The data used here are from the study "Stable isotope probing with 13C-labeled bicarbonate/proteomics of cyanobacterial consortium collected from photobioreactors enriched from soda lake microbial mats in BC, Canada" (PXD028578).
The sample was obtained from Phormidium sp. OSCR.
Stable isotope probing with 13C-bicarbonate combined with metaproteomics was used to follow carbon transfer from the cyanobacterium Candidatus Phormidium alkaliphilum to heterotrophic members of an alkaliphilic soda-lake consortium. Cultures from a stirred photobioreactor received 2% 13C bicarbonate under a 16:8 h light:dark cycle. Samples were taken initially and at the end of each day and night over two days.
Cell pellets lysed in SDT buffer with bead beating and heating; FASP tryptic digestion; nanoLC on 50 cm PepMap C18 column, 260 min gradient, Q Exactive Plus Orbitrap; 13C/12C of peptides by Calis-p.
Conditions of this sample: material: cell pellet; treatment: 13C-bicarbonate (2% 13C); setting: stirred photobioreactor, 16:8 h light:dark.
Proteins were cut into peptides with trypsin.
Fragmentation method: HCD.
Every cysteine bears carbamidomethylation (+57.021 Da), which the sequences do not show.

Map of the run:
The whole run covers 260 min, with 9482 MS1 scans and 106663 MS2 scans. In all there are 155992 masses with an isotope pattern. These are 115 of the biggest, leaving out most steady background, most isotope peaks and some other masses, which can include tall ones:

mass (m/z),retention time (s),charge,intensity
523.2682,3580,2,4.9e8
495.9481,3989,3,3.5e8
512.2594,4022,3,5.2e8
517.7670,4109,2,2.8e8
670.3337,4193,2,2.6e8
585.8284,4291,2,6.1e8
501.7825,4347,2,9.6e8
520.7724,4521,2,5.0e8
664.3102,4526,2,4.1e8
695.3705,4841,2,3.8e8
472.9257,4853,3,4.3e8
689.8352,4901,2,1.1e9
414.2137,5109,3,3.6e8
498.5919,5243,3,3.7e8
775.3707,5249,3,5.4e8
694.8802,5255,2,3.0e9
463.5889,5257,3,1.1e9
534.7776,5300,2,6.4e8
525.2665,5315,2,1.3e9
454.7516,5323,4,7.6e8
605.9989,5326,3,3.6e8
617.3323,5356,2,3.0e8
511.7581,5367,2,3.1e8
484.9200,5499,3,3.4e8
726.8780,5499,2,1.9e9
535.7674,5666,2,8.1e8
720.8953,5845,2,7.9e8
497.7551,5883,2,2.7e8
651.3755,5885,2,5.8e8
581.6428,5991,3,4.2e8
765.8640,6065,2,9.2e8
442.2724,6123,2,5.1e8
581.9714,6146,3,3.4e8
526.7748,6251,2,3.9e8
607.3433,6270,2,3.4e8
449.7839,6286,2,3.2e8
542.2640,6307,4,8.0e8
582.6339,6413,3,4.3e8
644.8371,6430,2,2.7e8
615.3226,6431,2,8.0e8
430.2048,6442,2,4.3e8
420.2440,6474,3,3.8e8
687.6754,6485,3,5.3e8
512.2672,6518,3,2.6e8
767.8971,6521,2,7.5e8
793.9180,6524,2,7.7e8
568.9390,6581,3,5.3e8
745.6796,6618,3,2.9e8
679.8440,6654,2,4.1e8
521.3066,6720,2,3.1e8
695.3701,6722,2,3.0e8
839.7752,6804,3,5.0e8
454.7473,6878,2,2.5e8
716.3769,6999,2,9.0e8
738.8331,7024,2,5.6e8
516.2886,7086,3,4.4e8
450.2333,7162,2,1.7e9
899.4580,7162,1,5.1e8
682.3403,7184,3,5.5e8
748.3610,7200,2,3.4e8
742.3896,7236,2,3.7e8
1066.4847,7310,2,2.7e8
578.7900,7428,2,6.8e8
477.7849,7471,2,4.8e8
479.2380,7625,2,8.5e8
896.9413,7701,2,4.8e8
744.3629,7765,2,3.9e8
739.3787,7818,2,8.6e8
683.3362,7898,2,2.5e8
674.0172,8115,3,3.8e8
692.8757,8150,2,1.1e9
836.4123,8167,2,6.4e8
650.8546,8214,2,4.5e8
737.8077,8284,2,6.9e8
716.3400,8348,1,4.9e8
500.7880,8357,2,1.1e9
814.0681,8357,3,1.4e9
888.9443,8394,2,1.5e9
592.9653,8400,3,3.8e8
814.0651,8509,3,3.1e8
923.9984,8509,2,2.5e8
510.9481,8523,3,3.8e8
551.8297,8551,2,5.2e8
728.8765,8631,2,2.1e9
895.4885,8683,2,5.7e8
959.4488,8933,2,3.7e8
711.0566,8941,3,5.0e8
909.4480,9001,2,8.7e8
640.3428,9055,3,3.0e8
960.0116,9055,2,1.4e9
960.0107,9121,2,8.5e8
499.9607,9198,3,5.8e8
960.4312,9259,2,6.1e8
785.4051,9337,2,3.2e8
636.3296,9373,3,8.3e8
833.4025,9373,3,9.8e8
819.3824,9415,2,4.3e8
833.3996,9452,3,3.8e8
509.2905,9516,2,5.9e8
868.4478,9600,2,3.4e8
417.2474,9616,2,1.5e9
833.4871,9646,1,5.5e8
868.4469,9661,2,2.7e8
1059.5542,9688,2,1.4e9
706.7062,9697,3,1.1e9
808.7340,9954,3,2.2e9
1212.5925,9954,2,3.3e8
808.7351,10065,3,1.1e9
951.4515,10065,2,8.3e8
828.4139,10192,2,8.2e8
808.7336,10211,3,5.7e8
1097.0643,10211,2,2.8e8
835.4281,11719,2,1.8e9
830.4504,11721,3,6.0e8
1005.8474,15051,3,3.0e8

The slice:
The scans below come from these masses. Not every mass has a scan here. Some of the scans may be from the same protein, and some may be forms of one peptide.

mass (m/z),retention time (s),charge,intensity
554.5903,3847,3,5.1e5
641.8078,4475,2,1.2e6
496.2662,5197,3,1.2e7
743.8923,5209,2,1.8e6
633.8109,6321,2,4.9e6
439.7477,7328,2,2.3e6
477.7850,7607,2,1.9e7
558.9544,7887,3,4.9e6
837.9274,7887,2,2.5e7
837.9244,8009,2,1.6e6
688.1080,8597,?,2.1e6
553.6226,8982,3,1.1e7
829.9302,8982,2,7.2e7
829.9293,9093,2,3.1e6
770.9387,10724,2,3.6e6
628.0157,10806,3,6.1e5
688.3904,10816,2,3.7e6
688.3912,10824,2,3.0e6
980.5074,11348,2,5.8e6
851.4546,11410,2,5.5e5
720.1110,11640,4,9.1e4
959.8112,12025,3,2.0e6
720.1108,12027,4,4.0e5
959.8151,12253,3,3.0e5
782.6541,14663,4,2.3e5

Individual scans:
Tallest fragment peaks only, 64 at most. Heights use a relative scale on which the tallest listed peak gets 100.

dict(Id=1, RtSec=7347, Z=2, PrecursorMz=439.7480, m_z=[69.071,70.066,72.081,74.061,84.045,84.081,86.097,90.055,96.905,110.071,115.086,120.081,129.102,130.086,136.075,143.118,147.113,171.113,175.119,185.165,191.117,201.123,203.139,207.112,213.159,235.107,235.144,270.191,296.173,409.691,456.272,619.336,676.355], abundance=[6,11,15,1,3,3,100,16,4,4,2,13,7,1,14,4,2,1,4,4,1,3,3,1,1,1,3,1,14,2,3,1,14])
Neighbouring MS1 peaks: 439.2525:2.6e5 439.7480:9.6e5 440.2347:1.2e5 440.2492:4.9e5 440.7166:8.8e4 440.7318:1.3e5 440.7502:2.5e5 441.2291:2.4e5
What each peak is: 90.055 (y(1) +A) | 203.139 (y(2) +I) | 270.191 (b(2) +RI) | 456.272 (b(3) +W) | 619.336 (b(4) +Y) | 676.355 (b(5) +G) | 143.118 (internal GI-CO) | 171.113 (internal GI) | 86.097 (Imm-L/I) | 136.075 (Imm-Y)
Proposed peptide: RIWYGIA
Confidence: 45%
Not ruled out: RLWYGIA (45%)

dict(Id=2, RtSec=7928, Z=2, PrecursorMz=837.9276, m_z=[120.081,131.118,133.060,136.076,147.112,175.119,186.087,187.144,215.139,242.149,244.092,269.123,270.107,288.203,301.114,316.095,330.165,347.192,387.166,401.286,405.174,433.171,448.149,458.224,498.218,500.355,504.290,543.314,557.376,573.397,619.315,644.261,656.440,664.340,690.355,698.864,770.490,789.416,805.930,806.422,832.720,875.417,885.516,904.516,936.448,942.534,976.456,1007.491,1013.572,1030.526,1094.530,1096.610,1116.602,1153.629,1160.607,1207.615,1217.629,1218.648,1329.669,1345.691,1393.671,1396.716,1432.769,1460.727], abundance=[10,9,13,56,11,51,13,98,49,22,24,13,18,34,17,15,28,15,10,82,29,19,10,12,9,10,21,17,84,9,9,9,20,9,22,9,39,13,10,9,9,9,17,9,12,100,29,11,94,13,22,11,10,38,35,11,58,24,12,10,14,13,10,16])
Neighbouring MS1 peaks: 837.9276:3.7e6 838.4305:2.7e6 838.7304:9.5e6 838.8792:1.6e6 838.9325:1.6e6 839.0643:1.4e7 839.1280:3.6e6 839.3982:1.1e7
What each peak is: 175.119 (y(1) +R) | 288.203 (y(2) +L) | 401.286 (y(3) +L) | 500.355 (y(4) +V) | 557.376 (y(5) +G) | 656.440 (y(6) +V) | 770.490 (y(7) +N) | 885.516 (y(8) +D) | 942.534 (y(9) +G) | 1013.572 (y(10) +A) | 1160.607 (y(11) +M[+15.9949]) | 1217.629 (y(12) +G) | 1345.691 (y(13) +Q) | 1460.727 (y(14) +D) | 215.139 (b(2) +TL) | 330.165 (b(3) +D) | 458.224 (b(4) +Q) | 1096.610 (y(11)-CH4SO) | 1153.629 (y(12)-CH4SO) | 664.340 (y(13)-H2O++) | 1396.716 (y(14)-CH4SO) | 498.218 (b(5)-NH3) | 187.144 (a(2)) | 805.930 (precursor-CH4SO++) | 186.087 (internal QG) | 244.092 (internal DQ) | 301.114 (internal DQG) | 448.149 (internal DQGM[+15.9949])
Proposed peptide: TLDQGM[+15.9949]AGDNVGVLLR
Confidence: 99%
Not ruled out: n/a

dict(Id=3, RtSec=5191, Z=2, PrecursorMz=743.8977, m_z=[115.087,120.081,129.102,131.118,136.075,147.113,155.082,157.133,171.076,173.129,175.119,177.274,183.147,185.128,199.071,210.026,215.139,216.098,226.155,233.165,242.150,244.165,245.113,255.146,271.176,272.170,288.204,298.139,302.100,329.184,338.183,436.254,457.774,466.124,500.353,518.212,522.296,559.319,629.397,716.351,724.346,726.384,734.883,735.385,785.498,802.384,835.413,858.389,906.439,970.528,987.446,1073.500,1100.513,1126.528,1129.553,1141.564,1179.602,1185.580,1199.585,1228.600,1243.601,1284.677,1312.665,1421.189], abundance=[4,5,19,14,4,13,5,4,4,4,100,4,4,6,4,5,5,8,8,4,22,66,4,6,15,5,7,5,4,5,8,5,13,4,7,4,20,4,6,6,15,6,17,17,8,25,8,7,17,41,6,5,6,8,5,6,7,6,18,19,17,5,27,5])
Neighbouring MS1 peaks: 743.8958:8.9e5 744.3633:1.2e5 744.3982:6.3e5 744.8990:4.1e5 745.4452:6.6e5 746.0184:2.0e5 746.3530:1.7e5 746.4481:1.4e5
What each peak is: no ion series assigned
Proposed peptide: unassigned

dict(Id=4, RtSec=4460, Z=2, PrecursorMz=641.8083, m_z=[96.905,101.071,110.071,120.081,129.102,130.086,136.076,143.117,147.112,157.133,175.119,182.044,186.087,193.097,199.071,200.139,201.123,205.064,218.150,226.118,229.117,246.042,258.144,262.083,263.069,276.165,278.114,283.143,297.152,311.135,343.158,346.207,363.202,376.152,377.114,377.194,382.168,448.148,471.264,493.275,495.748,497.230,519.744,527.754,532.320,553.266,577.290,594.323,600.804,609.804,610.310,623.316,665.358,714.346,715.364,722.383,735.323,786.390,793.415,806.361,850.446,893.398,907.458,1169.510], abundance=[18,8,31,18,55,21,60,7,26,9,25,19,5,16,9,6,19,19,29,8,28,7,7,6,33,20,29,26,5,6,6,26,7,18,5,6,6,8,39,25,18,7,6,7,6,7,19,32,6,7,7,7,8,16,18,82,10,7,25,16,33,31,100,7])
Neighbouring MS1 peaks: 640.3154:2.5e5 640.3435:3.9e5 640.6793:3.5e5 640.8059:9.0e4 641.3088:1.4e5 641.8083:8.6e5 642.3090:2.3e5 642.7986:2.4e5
What each peak is: 147.112 (y(1) +K) | 218.150 (y(2) +A) | 346.207 (y(4) +GA) | 493.275 (y(5) +F) | 594.323 (y(6) +T) | 665.358 (y(7) +A) | 722.383 (y(8) +G) | 793.415 (y(9) +A) | 850.446 (y(10) +G) | 907.458 (y(11) +G) | 527.754 (y(12)++ +M[+15.9949]) | 1169.510 (y(13) +D) | 229.117 (b(2) +ID) | 376.152 (b(3) +M[+15.9949]) | 129.102 (y(1)-H2O) | 130.086 (y(1)-NH3) | 200.139 (y(2)-H2O) | 577.290 (y(6)-NH3) | 495.748 (y(12)-CH4SO++) | 497.230 (b(6)-CH4SO) | 201.123 (a(2)) | 609.804 (precursor-CH4SO++) | 186.087 (internal GGA) | 205.064 (internal M[+15.9949]G) | 262.083 (internal M[+15.9949]GG) | 263.069 (internal DM[+15.9949]) | 377.114 (internal DM[+15.9949]GG) | 120.081 (Imm-F) | 610.310 (precursor-CH4SO++ isotope)
Proposed peptide: IDM[+15.9949]GGAGATFGAAK
Confidence: 99%
Not ruled out: n/a

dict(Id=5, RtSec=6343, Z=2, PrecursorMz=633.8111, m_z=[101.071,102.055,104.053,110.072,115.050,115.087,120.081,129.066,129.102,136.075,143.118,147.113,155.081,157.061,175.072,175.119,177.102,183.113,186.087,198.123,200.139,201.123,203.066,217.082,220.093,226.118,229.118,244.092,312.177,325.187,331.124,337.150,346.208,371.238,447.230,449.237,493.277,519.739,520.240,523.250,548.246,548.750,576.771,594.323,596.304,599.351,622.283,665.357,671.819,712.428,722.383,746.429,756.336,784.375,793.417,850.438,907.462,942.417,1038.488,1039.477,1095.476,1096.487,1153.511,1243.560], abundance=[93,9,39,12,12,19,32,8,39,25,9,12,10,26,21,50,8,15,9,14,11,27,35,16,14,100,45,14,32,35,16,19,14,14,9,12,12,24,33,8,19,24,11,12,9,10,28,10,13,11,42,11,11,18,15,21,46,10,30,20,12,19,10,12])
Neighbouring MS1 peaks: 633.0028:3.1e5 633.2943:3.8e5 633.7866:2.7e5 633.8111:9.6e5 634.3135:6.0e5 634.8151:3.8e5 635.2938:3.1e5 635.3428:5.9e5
Relative to scan 4, the neutral mass is about 15.99 Da lighter. The peaks in common include that scan's y(4), y(5), y(6), y(7), y(8), y(9), y(10) and y(11).
What each peak is: 147.113 (y(1) +K) | 346.208 (y(4) +GAA) | 493.277 (y(5) +F) | 594.323 (y(6) +T) | 665.357 (y(7) +A) | 722.383 (y(8) +G) | 793.417 (y(9) +A) | 850.438 (y(10) +G) | 907.462 (y(11) +G) | 1038.488 (y(12) +M) | 229.118 (b(2) +ID) | 129.102 (y(1)-H2O) | 200.139 (y(2)-H2O) | 756.336 (b(9)-H2O) | 201.123 (a(2)) | 186.087 (internal GGA) | 104.053 (Imm-M) | 120.081 (Imm-F)
Proposed peptide: IDMGGAGATFGAAK
Confidence: 99%
Not ruled out: n/a

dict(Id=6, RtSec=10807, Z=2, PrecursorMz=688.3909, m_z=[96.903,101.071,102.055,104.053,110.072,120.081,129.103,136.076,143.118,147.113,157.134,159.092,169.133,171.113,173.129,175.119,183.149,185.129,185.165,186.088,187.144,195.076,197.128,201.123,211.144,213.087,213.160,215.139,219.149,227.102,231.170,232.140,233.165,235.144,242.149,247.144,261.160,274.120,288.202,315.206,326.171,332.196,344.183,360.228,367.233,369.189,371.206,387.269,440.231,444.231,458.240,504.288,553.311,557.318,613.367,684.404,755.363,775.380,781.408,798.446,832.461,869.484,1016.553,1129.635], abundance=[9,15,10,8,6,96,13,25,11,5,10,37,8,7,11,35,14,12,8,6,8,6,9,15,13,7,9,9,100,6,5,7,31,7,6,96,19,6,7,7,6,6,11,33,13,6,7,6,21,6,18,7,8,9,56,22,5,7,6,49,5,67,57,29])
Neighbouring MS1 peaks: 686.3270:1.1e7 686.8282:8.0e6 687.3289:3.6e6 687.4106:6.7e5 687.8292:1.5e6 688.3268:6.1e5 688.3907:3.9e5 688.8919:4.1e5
What each peak is: 175.119 (y(1) +R) | 288.202 (y(2) +L) | 387.269 (y(3) +V) | 613.367 (y(5) +PE) | 684.404 (y(6) +A) | 798.446 (y(7) +N) | 869.484 (y(8) +A) | 1016.553 (y(9) +F) | 1129.635 (y(10) +L) | 247.144 (b(2) +FV) | 360.228 (b(3) +L) | 219.149 (a(2)) | 185.165 (internal VL-CO) | 186.088 (internal AN) | 213.160 (internal VL) | 227.102 (internal PE) | 233.165 (internal LF-CO) | 261.160 (internal LF) | 326.171 (internal PEV) | 332.196 (internal LFA) | 102.055 (Imm-E) | 120.081 (Imm-F)
Proposed peptide: FVLFANAPEVLR
Confidence: 99%
Not ruled out: n/a

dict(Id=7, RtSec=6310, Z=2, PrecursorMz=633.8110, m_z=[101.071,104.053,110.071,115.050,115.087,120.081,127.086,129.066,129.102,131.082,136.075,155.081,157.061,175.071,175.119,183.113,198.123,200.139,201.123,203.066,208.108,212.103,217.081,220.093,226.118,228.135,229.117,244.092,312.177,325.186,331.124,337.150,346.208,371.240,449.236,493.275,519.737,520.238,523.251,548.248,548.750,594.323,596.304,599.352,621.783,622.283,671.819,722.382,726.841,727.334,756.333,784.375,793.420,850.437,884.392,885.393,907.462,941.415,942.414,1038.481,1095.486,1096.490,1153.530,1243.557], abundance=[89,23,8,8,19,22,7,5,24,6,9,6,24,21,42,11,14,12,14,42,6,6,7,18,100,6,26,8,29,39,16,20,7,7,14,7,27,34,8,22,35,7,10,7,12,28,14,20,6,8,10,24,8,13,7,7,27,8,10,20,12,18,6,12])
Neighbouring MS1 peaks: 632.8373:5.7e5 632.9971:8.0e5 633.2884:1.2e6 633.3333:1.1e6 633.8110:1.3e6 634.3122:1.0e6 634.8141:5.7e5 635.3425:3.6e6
Same precursor as scan 5. The peaks in common include that scan's b(2), y(4), y(5), y(6), y(8), y(9), y(10) and y(11).
What each peak is: 346.208 (y(4)) | 493.275 (y(5) +F) | 594.323 (y(6) +T) | 722.382 (y(8) +GA) | 793.420 (y(9) +A) | 850.437 (y(10) +G) | 907.462 (y(11) +G) | 1153.530 (y(13) +DM) | 229.117 (b(2) +ID) | 129.102 (y(1)-H2O) | 200.139 (y(2)-H2O) | 756.333 (b(9)-H2O) | 201.123 (a(2)) | 104.053 (Imm-M) | 120.081 (Imm-F)
Proposed peptide: IDMGGAGATFGAAK
Confidence: 99%
Not ruled out: n/a

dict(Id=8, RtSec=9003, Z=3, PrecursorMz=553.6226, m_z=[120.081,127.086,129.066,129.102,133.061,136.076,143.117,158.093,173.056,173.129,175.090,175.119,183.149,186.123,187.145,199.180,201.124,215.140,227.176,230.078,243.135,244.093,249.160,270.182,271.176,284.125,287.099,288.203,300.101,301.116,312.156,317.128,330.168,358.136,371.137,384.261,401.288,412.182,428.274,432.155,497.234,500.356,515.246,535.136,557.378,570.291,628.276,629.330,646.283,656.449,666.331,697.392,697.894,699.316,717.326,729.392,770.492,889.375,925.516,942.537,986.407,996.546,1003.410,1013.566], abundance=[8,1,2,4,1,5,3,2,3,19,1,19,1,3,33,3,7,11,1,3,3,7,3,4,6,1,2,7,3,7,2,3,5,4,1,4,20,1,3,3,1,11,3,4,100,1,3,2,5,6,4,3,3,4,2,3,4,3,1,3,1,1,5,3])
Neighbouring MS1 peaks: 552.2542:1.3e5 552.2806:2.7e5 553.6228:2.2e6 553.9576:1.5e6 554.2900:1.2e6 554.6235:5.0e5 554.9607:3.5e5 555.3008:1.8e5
Against scan 2, the neutral mass is about 15.99 Da lighter. The peaks in common include scan 2's y(2), y(3), y(4), y(5), y(6), y(7), y(9) and y(10).
What each peak is: 175.119 (y(1) +R) | 288.203 (y(2) +L) | 401.288 (y(3) +L) | 500.356 (y(4) +V) | 557.378 (y(5) +G) | 656.449 (y(6) +V) | 770.492 (y(7) +N) | 942.537 (y(9) +GD) | 1013.566 (y(10) +A) | 215.140 (b(2) +TL) | 330.168 (b(3) +D) | 515.246 (b(5) +QG) | 646.283 (b(6) +M) | 717.326 (b(7) +A) | 889.375 (b(9) +GD) | 1003.410 (b(10) +N) | 158.093 (y(1)-NH3) | 271.176 (y(2)-NH3) | 384.261 (y(3)-NH3) | 925.516 (y(9)-NH3) | 996.546 (y(10)-NH3) | 312.156 (b(3)-H2O) | 497.234 (b(5)-H2O) | 628.276 (b(6)-H2O) | 699.316 (b(7)-H2O) | 187.145 (a(2)) | 129.066 (internal AG) | 173.056 (internal GD) | 199.180 (internal LL-CO) | 227.176 (internal LL) | 230.078 (internal DN) | 244.093 (internal DQ) | 270.182 (internal GVL) | 287.099 (internal GDN) | 301.116 (internal DQG) | 317.128 (internal QGM) | 358.136 (internal AGDN) | 432.155 (internal DQGM)
Proposed peptide: TLDQGMAGDNVGVLLR
Confidence: 99%
Not ruled out: n/a

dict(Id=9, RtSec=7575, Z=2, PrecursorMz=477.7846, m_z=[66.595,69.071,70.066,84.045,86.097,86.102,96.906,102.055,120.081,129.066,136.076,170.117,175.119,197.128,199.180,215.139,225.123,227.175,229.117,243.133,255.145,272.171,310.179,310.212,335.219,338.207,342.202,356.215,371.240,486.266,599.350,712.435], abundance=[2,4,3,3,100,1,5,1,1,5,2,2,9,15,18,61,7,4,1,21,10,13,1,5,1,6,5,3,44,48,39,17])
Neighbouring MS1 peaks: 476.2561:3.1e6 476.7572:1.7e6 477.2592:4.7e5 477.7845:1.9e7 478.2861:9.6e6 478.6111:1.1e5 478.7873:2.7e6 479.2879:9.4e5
What each peak is: 175.119 (y(1) +R) | 272.171 (y(2) +P) | 371.240 (y(3) +V) | 486.266 (y(4) +D) | 599.350 (y(5) +I) | 712.435 (y(6) +I) | 243.133 (b(2) +EI) | 356.215 (b(3) +I) | 255.145 (y(2)-NH3) | 225.123 (b(2)-H2O) | 338.207 (b(3)-H2O) | 102.055 (a(1)) | 215.139 (a(2)) | 197.128 (internal VP) | 199.180 (internal II-CO) | 227.175 (internal II) | 229.117 (internal ID) | 342.202 (internal IID) | 70.066 (Imm-P) | 84.045 (Imm-E-H2O) | 86.097 (Imm-L/I)
Proposed peptide: EIIIDVPR
Confidence: 99%
Not ruled out: n/a

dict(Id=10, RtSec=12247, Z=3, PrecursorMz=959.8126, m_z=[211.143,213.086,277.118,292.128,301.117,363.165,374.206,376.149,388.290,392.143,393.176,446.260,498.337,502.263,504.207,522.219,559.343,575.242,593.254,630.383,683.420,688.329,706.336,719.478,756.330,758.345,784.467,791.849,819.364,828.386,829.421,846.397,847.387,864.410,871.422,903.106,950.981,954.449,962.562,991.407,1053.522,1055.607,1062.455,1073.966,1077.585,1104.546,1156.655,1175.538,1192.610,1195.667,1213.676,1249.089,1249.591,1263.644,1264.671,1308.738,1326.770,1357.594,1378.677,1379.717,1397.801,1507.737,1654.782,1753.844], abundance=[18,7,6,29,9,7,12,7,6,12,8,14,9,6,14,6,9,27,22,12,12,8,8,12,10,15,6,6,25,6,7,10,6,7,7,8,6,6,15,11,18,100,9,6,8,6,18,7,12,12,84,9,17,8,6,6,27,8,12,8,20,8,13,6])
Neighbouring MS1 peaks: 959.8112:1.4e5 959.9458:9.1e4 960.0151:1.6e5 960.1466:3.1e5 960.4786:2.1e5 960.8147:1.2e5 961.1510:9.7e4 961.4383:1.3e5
What each peak is: 388.290 (y(3) +LKK) | 719.478 (y(6) +LFA) | 962.562 (y(9) +GAD) | 1077.585 (y(10) +D) | 1192.610 (y(11) +D) | 1263.644 (y(12) +A) | 1378.677 (y(13) +D) | 1507.737 (y(14) +E) | 1654.782 (y(15) +F) | 1753.844 (y(16) +V) | 1249.089 (y(22)++) | 903.106 (y(24)+++ +PI) | 1249.591 (y(22)++ isotope)
Proposed peptide: AVPIYQTTSYVFEDADDGADLFALKK
Confidence: 90%
Not ruled out: n/a

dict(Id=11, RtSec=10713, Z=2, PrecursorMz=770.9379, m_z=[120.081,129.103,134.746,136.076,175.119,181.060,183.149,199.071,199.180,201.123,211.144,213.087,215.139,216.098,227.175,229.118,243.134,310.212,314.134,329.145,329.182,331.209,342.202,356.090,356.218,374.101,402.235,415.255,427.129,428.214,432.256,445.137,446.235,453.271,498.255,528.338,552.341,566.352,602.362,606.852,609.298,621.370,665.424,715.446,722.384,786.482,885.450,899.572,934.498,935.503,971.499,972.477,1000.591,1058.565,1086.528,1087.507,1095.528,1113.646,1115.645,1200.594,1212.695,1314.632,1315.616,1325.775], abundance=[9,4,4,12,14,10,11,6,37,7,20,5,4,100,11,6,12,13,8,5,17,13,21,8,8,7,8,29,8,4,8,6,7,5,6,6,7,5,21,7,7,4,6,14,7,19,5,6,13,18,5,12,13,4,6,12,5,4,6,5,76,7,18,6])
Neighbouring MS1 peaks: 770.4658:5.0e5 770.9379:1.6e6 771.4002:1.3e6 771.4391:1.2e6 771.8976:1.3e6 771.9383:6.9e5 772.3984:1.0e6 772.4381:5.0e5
What each peak is: 175.119 (y(1) +R) | 432.256 (y(4) +GLS) | 602.362 (y(6) +GL) | 715.446 (y(7) +I) | 786.482 (y(8) +A) | 899.572 (y(9) +L) | 1115.645 (y(11) +DT) | 1212.695 (y(12) +P) | 606.852 (y(12)++) | 1325.775 (y(13) +L) | 216.098 (b(2) +SQ) | 329.182 (b(3) +L) | 199.071 (b(2)-NH3) | 314.134 (internal PDT) | 498.255 (internal PDTLA)
Proposed peptide: SQLPDTLAIGLGLSR
Confidence: 99%
Not ruled out: n/a

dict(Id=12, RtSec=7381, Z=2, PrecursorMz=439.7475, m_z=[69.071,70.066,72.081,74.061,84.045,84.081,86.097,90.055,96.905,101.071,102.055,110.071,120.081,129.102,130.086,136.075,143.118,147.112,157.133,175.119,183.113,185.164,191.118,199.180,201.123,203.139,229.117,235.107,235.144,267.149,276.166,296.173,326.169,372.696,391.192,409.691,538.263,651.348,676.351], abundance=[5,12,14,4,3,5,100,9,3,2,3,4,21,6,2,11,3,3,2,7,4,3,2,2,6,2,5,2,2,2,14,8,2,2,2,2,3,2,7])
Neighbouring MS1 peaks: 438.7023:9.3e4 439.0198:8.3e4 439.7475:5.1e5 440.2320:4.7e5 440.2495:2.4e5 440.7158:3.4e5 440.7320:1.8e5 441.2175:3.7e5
What each peak is: no ion series assigned
Proposed peptide: no peptide assigned

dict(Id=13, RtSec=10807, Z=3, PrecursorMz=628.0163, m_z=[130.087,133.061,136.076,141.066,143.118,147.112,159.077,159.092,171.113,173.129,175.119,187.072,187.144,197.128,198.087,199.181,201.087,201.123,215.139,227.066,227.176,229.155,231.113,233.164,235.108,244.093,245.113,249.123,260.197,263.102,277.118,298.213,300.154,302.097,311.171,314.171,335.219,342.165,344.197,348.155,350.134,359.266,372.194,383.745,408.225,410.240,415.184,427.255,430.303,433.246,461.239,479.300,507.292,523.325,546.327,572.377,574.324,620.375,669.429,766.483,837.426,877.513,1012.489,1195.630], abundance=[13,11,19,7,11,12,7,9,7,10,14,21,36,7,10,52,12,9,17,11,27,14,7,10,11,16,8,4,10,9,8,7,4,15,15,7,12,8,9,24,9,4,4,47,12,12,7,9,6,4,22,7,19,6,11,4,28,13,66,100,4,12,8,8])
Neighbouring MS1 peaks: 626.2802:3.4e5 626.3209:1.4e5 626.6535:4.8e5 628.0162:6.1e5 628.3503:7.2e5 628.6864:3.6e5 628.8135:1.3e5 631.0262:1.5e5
What each peak is: no ion series assigned
Proposed peptide: no reliable match

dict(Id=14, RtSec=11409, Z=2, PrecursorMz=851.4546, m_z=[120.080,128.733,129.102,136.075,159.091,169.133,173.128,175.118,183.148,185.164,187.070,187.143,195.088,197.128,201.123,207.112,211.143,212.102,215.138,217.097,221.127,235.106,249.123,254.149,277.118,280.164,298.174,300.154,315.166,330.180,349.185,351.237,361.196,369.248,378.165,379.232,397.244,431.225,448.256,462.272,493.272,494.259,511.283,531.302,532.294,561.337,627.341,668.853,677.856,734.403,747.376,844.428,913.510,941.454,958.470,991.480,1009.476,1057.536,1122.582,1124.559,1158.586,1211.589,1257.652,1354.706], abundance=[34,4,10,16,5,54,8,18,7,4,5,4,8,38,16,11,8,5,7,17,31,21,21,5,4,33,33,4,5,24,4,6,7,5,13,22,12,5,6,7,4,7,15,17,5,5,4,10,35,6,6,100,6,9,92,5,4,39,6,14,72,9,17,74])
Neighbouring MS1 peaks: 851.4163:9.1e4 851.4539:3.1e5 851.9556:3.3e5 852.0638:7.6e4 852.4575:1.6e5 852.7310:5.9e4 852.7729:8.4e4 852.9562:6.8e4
What each peak is: 175.118 (y(1) +R) | 361.196 (y(2) +W) | 531.302 (y(4) +GL) | 747.376 (y(6) +SE) | 844.428 (y(7) +P) | 958.470 (y(8) +N) | 1057.536 (y(9) +V) | 1158.586 (y(10) +T) | 1257.652 (y(11) +V) | 1354.706 (y(12) +P) | 677.856 (y(12)++) | 734.403 (y(13)++ +L) | 235.106 (b(2) +FS) | 668.853 (y(12)-H2O++) | 217.097 (b(2)-H2O) | 330.180 (b(3)-H2O) | 627.341 (b(6)-H2O) | 1211.589 (b(12)-NH3) | 207.112 (a(2)) | 169.133 (internal PV-CO) | 173.128 (internal SL-CO) | 183.148 (internal LP-CO) | 187.070 (internal EG) | 197.128 (internal PV) | 201.123 (internal SL) | 211.143 (internal LP) | 212.102 (internal NP) | 280.164 (internal SLP-H2O) | 298.174 (internal SLP) | 300.154 (internal EGL) | 315.166 (internal TVN) | 397.244 (internal SLPV) | 511.283 (internal PVTVN) | 120.080 (Imm-F) | 159.091 (Imm-W)
Proposed peptide: FSLPVTVNPSEGLWR
Confidence: 99%
Not ruled out: n/a

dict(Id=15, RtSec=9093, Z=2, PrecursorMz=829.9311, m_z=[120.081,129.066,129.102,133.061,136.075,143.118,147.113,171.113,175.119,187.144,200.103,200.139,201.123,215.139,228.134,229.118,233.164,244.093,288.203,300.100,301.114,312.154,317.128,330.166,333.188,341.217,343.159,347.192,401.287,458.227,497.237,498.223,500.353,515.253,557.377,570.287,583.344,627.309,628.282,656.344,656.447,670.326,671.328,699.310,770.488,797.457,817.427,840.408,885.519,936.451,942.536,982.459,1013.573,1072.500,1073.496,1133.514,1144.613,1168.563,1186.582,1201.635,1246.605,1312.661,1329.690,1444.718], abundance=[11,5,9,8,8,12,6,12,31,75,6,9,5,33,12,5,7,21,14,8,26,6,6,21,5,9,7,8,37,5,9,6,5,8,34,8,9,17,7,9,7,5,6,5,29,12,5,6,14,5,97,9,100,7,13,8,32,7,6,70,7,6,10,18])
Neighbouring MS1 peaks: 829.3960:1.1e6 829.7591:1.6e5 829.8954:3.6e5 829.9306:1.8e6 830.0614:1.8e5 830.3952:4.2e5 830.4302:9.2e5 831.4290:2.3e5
The same neutral mass as scan 8, in a different charge state. The peaks in common include that scan's y(2), y(3), y(4), y(5), y(6), y(7), y(9) and y(10).
What each peak is: 175.119 (y(1) +R) | 288.203 (y(2) +L) | 401.287 (y(3) +L) | 500.353 (y(4) +V) | 557.377 (y(5) +G) | 656.447 (y(6) +V) | 770.488 (y(7) +N) | 885.519 (y(8) +D) | 942.536 (y(9) +G) | 1013.573 (y(10) +A) | 1144.613 (y(11) +M) | 1201.635 (y(12) +G) | 1329.690 (y(13) +Q) | 1444.718 (y(14) +D) | 215.139 (b(2) +TL) | 330.166 (b(3) +D) | 458.227 (b(4) +Q) | 1312.661 (y(13)-NH3) | 656.344 (y(13)-H2O++) | 312.154 (b(3)-H2O) | 497.237 (b(5)-H2O) | 498.223 (b(5)-NH3) | 699.310 (b(7)-H2O) | 187.144 (a(2)) | 129.066 (internal AG) | 201.123 (internal LD-CO) | 229.118 (internal LD) | 244.093 (internal DQ) | 301.114 (internal DQG) | 317.128 (internal QGM)
Proposed peptide: TLDQGMAGDNVGVLLR
Confidence: 99%
Not ruled out: n/a

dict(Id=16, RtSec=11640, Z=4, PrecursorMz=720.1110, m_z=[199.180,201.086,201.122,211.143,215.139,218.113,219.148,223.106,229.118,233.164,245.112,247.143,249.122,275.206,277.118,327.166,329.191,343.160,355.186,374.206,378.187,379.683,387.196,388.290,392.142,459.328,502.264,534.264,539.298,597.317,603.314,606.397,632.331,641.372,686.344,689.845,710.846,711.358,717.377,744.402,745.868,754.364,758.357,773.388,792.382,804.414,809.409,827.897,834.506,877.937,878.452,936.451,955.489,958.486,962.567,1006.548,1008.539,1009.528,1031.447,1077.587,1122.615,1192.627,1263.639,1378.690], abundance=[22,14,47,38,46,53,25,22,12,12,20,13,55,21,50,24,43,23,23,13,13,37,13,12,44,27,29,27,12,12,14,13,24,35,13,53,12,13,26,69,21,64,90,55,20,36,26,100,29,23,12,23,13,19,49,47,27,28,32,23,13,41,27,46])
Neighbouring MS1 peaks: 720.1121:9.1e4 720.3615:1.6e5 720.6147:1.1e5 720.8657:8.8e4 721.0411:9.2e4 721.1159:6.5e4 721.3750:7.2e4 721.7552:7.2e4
The same neutral mass as scan 10, in a different charge state, but 10 min earlier. Shared peaks include that scan's y(3), y(9), y(10), y(11), y(12) and y(13).
What each peak is: 275.206 (y(2) +KK) | 388.290 (y(3) +L) | 459.328 (y(4) +A) | 606.397 (y(5) +F) | 834.506 (y(7) +DL) | 962.567 (y(9) +GA) | 1077.587 (y(10) +D) | 539.298 (y(10)++) | 1192.627 (y(11) +D) | 1263.639 (y(12) +A) | 632.331 (y(12)++) | 1378.690 (y(13) +D) | 689.845 (y(13)++) | 754.364 (y(14)++ +E) | 827.897 (y(15)++ +F) | 374.206 (internal PIY) | 392.142 (internal FED) | 502.264 (internal PIYQ) | 603.314 (internal PIYQT)
Proposed peptide: AVPIYQTTSYVFEDADDGADLFALKK
Confidence: 90%
Not ruled out: n/a

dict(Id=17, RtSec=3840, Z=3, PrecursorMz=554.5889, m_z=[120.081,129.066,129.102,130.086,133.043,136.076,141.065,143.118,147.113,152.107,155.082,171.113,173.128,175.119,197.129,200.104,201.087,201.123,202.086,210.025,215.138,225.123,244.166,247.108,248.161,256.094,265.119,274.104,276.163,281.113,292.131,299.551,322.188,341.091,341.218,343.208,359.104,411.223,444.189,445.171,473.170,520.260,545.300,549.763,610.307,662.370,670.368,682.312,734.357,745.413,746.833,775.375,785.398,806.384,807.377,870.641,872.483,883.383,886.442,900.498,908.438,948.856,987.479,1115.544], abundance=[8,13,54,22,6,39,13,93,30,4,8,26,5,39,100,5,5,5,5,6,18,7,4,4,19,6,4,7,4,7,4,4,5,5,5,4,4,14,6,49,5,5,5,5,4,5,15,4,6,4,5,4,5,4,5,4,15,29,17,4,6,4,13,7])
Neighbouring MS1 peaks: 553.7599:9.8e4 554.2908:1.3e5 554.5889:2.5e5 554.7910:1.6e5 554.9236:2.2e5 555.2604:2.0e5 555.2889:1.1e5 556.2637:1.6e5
What each peak is: 175.119 (y(1) +R) | 322.188 (y(2) +F) | 670.368 (y(5) +GYK) | 785.398 (y(6) +D) | 886.442 (y(7) +T) | 987.479 (y(8) +T) | 1115.544 (y(9) +Q) | 171.113 (b(2) +AV) | 549.763 (y(9)-NH3++) | 143.118 (a(2)) | 256.094 (internal TDG-H2O) | 274.104 (internal TDG) | 120.081 (Imm-F) | 133.043 (Imm-C(cam)) | 136.076 (Imm-Y)
Proposed peptide: AVESCQTTDGYKFR
Confidence: 99%
Not ruled out: n/a

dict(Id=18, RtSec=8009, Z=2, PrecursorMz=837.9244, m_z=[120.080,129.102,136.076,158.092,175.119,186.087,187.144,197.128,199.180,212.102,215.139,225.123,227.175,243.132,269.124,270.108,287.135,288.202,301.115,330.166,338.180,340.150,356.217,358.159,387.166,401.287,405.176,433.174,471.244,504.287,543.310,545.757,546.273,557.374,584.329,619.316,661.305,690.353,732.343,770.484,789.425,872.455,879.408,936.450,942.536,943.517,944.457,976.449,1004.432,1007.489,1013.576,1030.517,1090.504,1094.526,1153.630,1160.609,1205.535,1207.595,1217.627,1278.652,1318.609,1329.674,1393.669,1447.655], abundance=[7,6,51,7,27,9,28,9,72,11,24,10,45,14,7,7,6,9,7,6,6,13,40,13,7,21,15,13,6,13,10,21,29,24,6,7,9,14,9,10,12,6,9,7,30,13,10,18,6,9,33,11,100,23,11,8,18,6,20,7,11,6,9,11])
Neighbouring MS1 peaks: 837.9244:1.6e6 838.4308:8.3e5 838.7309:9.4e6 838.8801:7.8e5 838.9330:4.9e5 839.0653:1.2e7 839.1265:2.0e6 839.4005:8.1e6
The same precursor as scan 2. Shared peaks include that scan's y(2), y(3), y(5), y(7), y(9), y(10), y(11) and y(12).
What each peak is: 175.119 (y(1) +R) | 288.202 (y(2) +L) | 401.287 (y(3) +L) | 557.374 (y(5) +GV) | 770.484 (y(7) +NV) | 942.536 (y(9) +GD) | 1013.576 (y(10) +A) | 1160.609 (y(11) +M[+15.9949]) | 1217.627 (y(12) +G) | 215.139 (b(2) +TL) | 330.166 (b(3) +D) | 158.092 (y(1)-NH3) | 1153.630 (y(12)-CH4SO) | 197.128 (b(2)-H2O) | 187.144 (a(2)) | 301.115 (internal DQG)
Proposed peptide: TLDQGM[+15.9949]AGDNVGVLLR
Confidence: 99%
Not ruled out: n/a

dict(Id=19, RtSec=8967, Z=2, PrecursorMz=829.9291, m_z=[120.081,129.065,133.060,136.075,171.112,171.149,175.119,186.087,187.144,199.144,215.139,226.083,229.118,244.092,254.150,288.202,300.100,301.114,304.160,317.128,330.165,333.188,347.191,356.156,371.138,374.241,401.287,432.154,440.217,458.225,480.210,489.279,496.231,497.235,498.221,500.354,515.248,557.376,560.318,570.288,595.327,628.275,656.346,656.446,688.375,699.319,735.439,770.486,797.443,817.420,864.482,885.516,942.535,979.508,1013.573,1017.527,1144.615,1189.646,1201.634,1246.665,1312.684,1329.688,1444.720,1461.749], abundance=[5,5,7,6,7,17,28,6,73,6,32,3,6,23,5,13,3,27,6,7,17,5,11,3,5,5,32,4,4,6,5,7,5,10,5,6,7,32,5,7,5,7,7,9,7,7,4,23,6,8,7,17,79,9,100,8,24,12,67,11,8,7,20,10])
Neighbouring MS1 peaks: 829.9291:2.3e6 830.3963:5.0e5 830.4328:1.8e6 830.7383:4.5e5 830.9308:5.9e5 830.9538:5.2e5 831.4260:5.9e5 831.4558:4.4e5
Same neutral mass as scan 8, in a different charge state. Recurring here: scan 8's y(2), y(3), y(4), y(5), y(6), y(7), y(9) and y(10).
What each peak is: 175.119 (y(1) +R) | 288.202 (y(2) +L) | 401.287 (y(3) +L) | 500.354 (y(4) +V) | 557.376 (y(5) +G) | 656.446 (y(6) +V) | 770.486 (y(7) +N) | 885.516 (y(8) +D) | 942.535 (y(9) +G) | 1013.573 (y(10) +A) | 1144.615 (y(11) +M) | 1201.634 (y(12) +G) | 1329.688 (y(13) +Q) | 1444.720 (y(14) +D) | 215.139 (b(2) +TL) | 330.165 (b(3) +D) | 458.225 (b(4) +Q) | 515.248 (b(5) +G) | 656.346 (y(13)-H2O++) | 440.217 (b(4)-H2O) | 497.235 (b(5)-H2O) | 498.221 (b(5)-NH3) | 628.275 (b(6)-H2O) | 699.319 (b(7)-H2O) | 187.144 (a(2)) | 129.065 (internal AG) | 186.087 (internal QG) | 229.118 (internal LD) | 244.092 (internal DQ) | 301.114 (internal DQG) | 317.128 (internal QGM) | 432.154 (internal DQGM)
Proposed peptide: TLDQGMAGDNVGVLLR
Confidence: 99%
Not ruled out: n/a

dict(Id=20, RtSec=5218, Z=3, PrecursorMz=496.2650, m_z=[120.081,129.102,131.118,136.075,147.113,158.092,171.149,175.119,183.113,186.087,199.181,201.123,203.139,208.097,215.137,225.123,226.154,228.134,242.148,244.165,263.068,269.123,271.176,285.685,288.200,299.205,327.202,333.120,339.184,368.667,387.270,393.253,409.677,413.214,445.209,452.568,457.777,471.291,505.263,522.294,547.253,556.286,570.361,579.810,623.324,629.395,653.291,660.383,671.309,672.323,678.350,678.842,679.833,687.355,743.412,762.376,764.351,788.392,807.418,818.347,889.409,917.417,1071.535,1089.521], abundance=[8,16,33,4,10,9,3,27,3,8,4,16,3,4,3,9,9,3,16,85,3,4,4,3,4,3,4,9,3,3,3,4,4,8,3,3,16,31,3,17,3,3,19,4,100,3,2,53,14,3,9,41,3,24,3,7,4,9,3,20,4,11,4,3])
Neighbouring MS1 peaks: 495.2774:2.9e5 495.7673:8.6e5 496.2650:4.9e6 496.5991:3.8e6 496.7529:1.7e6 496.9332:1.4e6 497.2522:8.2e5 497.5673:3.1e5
What each peak is: no ion series assigned
Proposed peptide: none found

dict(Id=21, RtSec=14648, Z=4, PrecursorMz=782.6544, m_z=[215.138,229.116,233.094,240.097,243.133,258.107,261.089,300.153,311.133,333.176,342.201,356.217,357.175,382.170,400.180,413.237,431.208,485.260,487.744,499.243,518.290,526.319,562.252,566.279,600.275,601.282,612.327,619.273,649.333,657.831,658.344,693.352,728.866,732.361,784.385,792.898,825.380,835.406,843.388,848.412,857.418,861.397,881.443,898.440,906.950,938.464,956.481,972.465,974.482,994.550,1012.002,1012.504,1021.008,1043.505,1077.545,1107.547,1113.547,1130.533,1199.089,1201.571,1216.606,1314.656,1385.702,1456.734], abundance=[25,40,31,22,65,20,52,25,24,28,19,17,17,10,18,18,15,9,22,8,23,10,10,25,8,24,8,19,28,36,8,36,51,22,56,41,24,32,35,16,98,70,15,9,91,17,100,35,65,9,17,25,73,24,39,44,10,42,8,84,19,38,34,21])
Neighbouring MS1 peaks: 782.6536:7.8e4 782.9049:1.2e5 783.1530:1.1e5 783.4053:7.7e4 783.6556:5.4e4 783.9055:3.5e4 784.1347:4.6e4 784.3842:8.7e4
What each peak is: 333.176 (y(3) +GEK) | 518.290 (y(5) +GK) | 649.333 (y(6) +M) | 835.406 (y(7) +W) | 972.465 (y(8) +H) | 1043.505 (y(9) +A) | 1130.533 (y(10) +S) | 1201.571 (y(11) +A) | 1314.656 (y(12) +I) | 657.831 (y(12)++) | 1385.702 (y(13) +A) | 693.352 (y(13)++) | 1456.734 (y(14) +A) | 728.866 (y(14)++) | 792.898 (y(15)++ +Q) | 857.418 (y(16)++ +E) | 906.950 (y(17)++ +V) | 956.481 (y(18)++ +V) | 1021.008 (y(19)++ +E) | 1077.545 (y(20)++ +I) | 261.089 (b(2) +ME) | 562.252 (b(5) +STL) | 619.273 (b(6) +G) | 732.361 (b(7) +L) | 861.397 (b(8) +E) | 974.482 (b(9) +I) | 1216.606 (b(11) +IE) | 784.385 (y(15)-NH3++) | 848.412 (y(16)-H2O++) | 898.440 (y(17)-NH3++) | 1012.002 (y(19)-H2O++) | 1012.504 (y(19)-NH3++) | 843.388 (b(8)-H2O) | 233.094 (a(2)) | 215.138 (internal TL) | 229.116 (internal EV) | 240.097 (internal EQ-H2O) | 243.133 (internal LE) | 258.107 (internal EQ) | 300.153 (internal GLE) | 342.201 (internal IEV) | 356.217 (internal LEI) | 357.175 (internal VEQ) | 400.180 (internal EQAA) | 413.237 (internal LGLE) | 485.260 (internal EIIE)
Proposed peptide: MESTLGLEIIEVVEQAAIASAHWMGKGEK
Confidence: 99%
Not ruled out: n/a

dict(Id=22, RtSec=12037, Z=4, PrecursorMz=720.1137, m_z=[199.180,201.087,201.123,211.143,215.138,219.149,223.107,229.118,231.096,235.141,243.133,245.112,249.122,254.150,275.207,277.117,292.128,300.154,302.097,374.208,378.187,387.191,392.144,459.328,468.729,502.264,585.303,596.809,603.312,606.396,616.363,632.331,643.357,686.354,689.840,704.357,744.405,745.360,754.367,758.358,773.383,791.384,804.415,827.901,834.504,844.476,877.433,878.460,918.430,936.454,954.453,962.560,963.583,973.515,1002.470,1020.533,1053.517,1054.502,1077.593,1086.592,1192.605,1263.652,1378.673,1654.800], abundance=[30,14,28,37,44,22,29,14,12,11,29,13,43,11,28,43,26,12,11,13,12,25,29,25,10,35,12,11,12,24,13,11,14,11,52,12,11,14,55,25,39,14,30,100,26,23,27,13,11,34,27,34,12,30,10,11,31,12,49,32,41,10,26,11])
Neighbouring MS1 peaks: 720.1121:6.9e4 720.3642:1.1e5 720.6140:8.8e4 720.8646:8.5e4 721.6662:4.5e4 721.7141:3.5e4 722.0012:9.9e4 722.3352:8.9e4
Same neutral mass as scan 10, at another charge, but 3 min earlier. Shared peaks include that scan's y(9), y(10), y(11), y(12), y(13) and y(15).
What each peak is: 275.207 (y(2) +KK) | 459.328 (y(4) +AL) | 606.396 (y(5) +F) | 834.504 (y(7) +DL) | 962.560 (y(9) +GA) | 1077.593 (y(10) +D) | 1192.605 (y(11) +D) | 596.809 (y(11)++) | 1263.652 (y(12) +A) | 632.331 (y(12)++) | 1378.673 (y(13) +D) | 689.840 (y(13)++) | 754.367 (y(14)++ +E) | 1654.800 (y(15) +F) | 827.901 (y(15)++) | 877.433 (y(16)++ +V) | 1002.470 (y(18)++ +SY) | 745.360 (y(14)-H2O++) | 300.154 (internal ADL) | 302.097 (internal DAD) | 374.208 (internal PIY) | 392.144 (internal FED) | 502.264 (internal PIYQ) | 603.312 (internal PIYQT) | 704.357 (internal PIYQTT)
Proposed peptide: AVPIYQTTSYVFEDADDGADLFALKK
Confidence: 99%
Not ruled out: n/a

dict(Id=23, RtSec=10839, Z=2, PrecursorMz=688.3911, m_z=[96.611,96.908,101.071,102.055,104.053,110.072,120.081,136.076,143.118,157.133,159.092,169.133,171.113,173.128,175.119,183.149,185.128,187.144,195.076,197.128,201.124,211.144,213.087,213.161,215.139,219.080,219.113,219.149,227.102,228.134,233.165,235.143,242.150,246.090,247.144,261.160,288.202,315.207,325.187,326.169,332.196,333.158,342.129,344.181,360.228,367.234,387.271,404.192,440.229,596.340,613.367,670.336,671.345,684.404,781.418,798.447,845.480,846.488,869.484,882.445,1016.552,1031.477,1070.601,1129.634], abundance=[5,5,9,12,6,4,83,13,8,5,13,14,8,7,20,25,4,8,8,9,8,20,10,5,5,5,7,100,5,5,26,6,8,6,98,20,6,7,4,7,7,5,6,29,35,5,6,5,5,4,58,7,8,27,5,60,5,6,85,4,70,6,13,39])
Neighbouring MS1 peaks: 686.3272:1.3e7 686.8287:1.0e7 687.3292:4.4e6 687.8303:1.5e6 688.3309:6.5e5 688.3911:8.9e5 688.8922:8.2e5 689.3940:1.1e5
The same precursor as scan 6. The peaks in common include scan 6's y(2), y(3), y(5), y(6), y(7), y(8), y(9) and y(10).
What each peak is: 175.119 (y(1) +R) | 288.202 (y(2) +L) | 387.271 (y(3) +V) | 613.367 (y(5) +PE) | 684.404 (y(6) +A) | 798.447 (y(7) +N) | 869.484 (y(8) +A) | 1016.552 (y(9) +F) | 1129.634 (y(10) +L) | 247.144 (b(2) +FV) | 360.228 (b(3) +L) | 596.340 (y(5)-NH3) | 781.418 (y(7)-NH3) | 219.149 (a(2)) | 213.161 (internal VL) | 219.113 (internal FA) | 227.102 (internal PE) | 233.165 (internal LF-CO) | 261.160 (internal LF) | 326.169 (internal PEV) | 332.196 (internal LFA) | 333.158 (internal FAN) | 404.192 (internal FANA) | 102.055 (Imm-E) | 120.081 (Imm-F)
Proposed peptide: FVLFANAPEVLR
Confidence: 99%
Not ruled out: n/a

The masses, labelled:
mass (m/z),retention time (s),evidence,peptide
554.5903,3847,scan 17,AVESCQTTDGYKFR
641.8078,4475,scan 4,IDM[+15.9949]GGAGATFGAAK
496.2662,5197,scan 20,no label
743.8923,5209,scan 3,no label
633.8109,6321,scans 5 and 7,IDMGGAGATFGAAK
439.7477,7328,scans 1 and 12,RIWYGIA (I or L uncertain)
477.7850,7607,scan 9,EIIIDVPR
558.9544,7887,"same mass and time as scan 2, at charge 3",TLDQGM[+15.9949]AGDNVGVLLR
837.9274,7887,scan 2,TLDQGM[+15.9949]AGDNVGVLLR
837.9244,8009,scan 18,TLDQGM[+15.9949]AGDNVGVLLR
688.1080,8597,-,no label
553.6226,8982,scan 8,TLDQGMAGDNVGVLLR
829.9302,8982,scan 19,TLDQGMAGDNVGVLLR
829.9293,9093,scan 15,TLDQGMAGDNVGVLLR
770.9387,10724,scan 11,SQLPDTLAIGLGLSR
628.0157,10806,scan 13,no label
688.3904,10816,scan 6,FVLFANAPEVLR
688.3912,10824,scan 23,FVLFANAPEVLR
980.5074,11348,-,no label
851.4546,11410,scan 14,FSLPVTVNPSEGLWR
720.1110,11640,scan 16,AVPIYQTTSYVFEDADDGADLFALKK
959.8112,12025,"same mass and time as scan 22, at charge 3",AVPIYQTTSYVFEDADDGADLFALKK
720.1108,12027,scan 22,AVPIYQTTSYVFEDADDGADLFALKK
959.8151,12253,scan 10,AVPIYQTTSYVFEDADDGADLFALKK
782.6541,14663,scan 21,MESTLGLEIIEVVEQAAIASAHWMGKGEK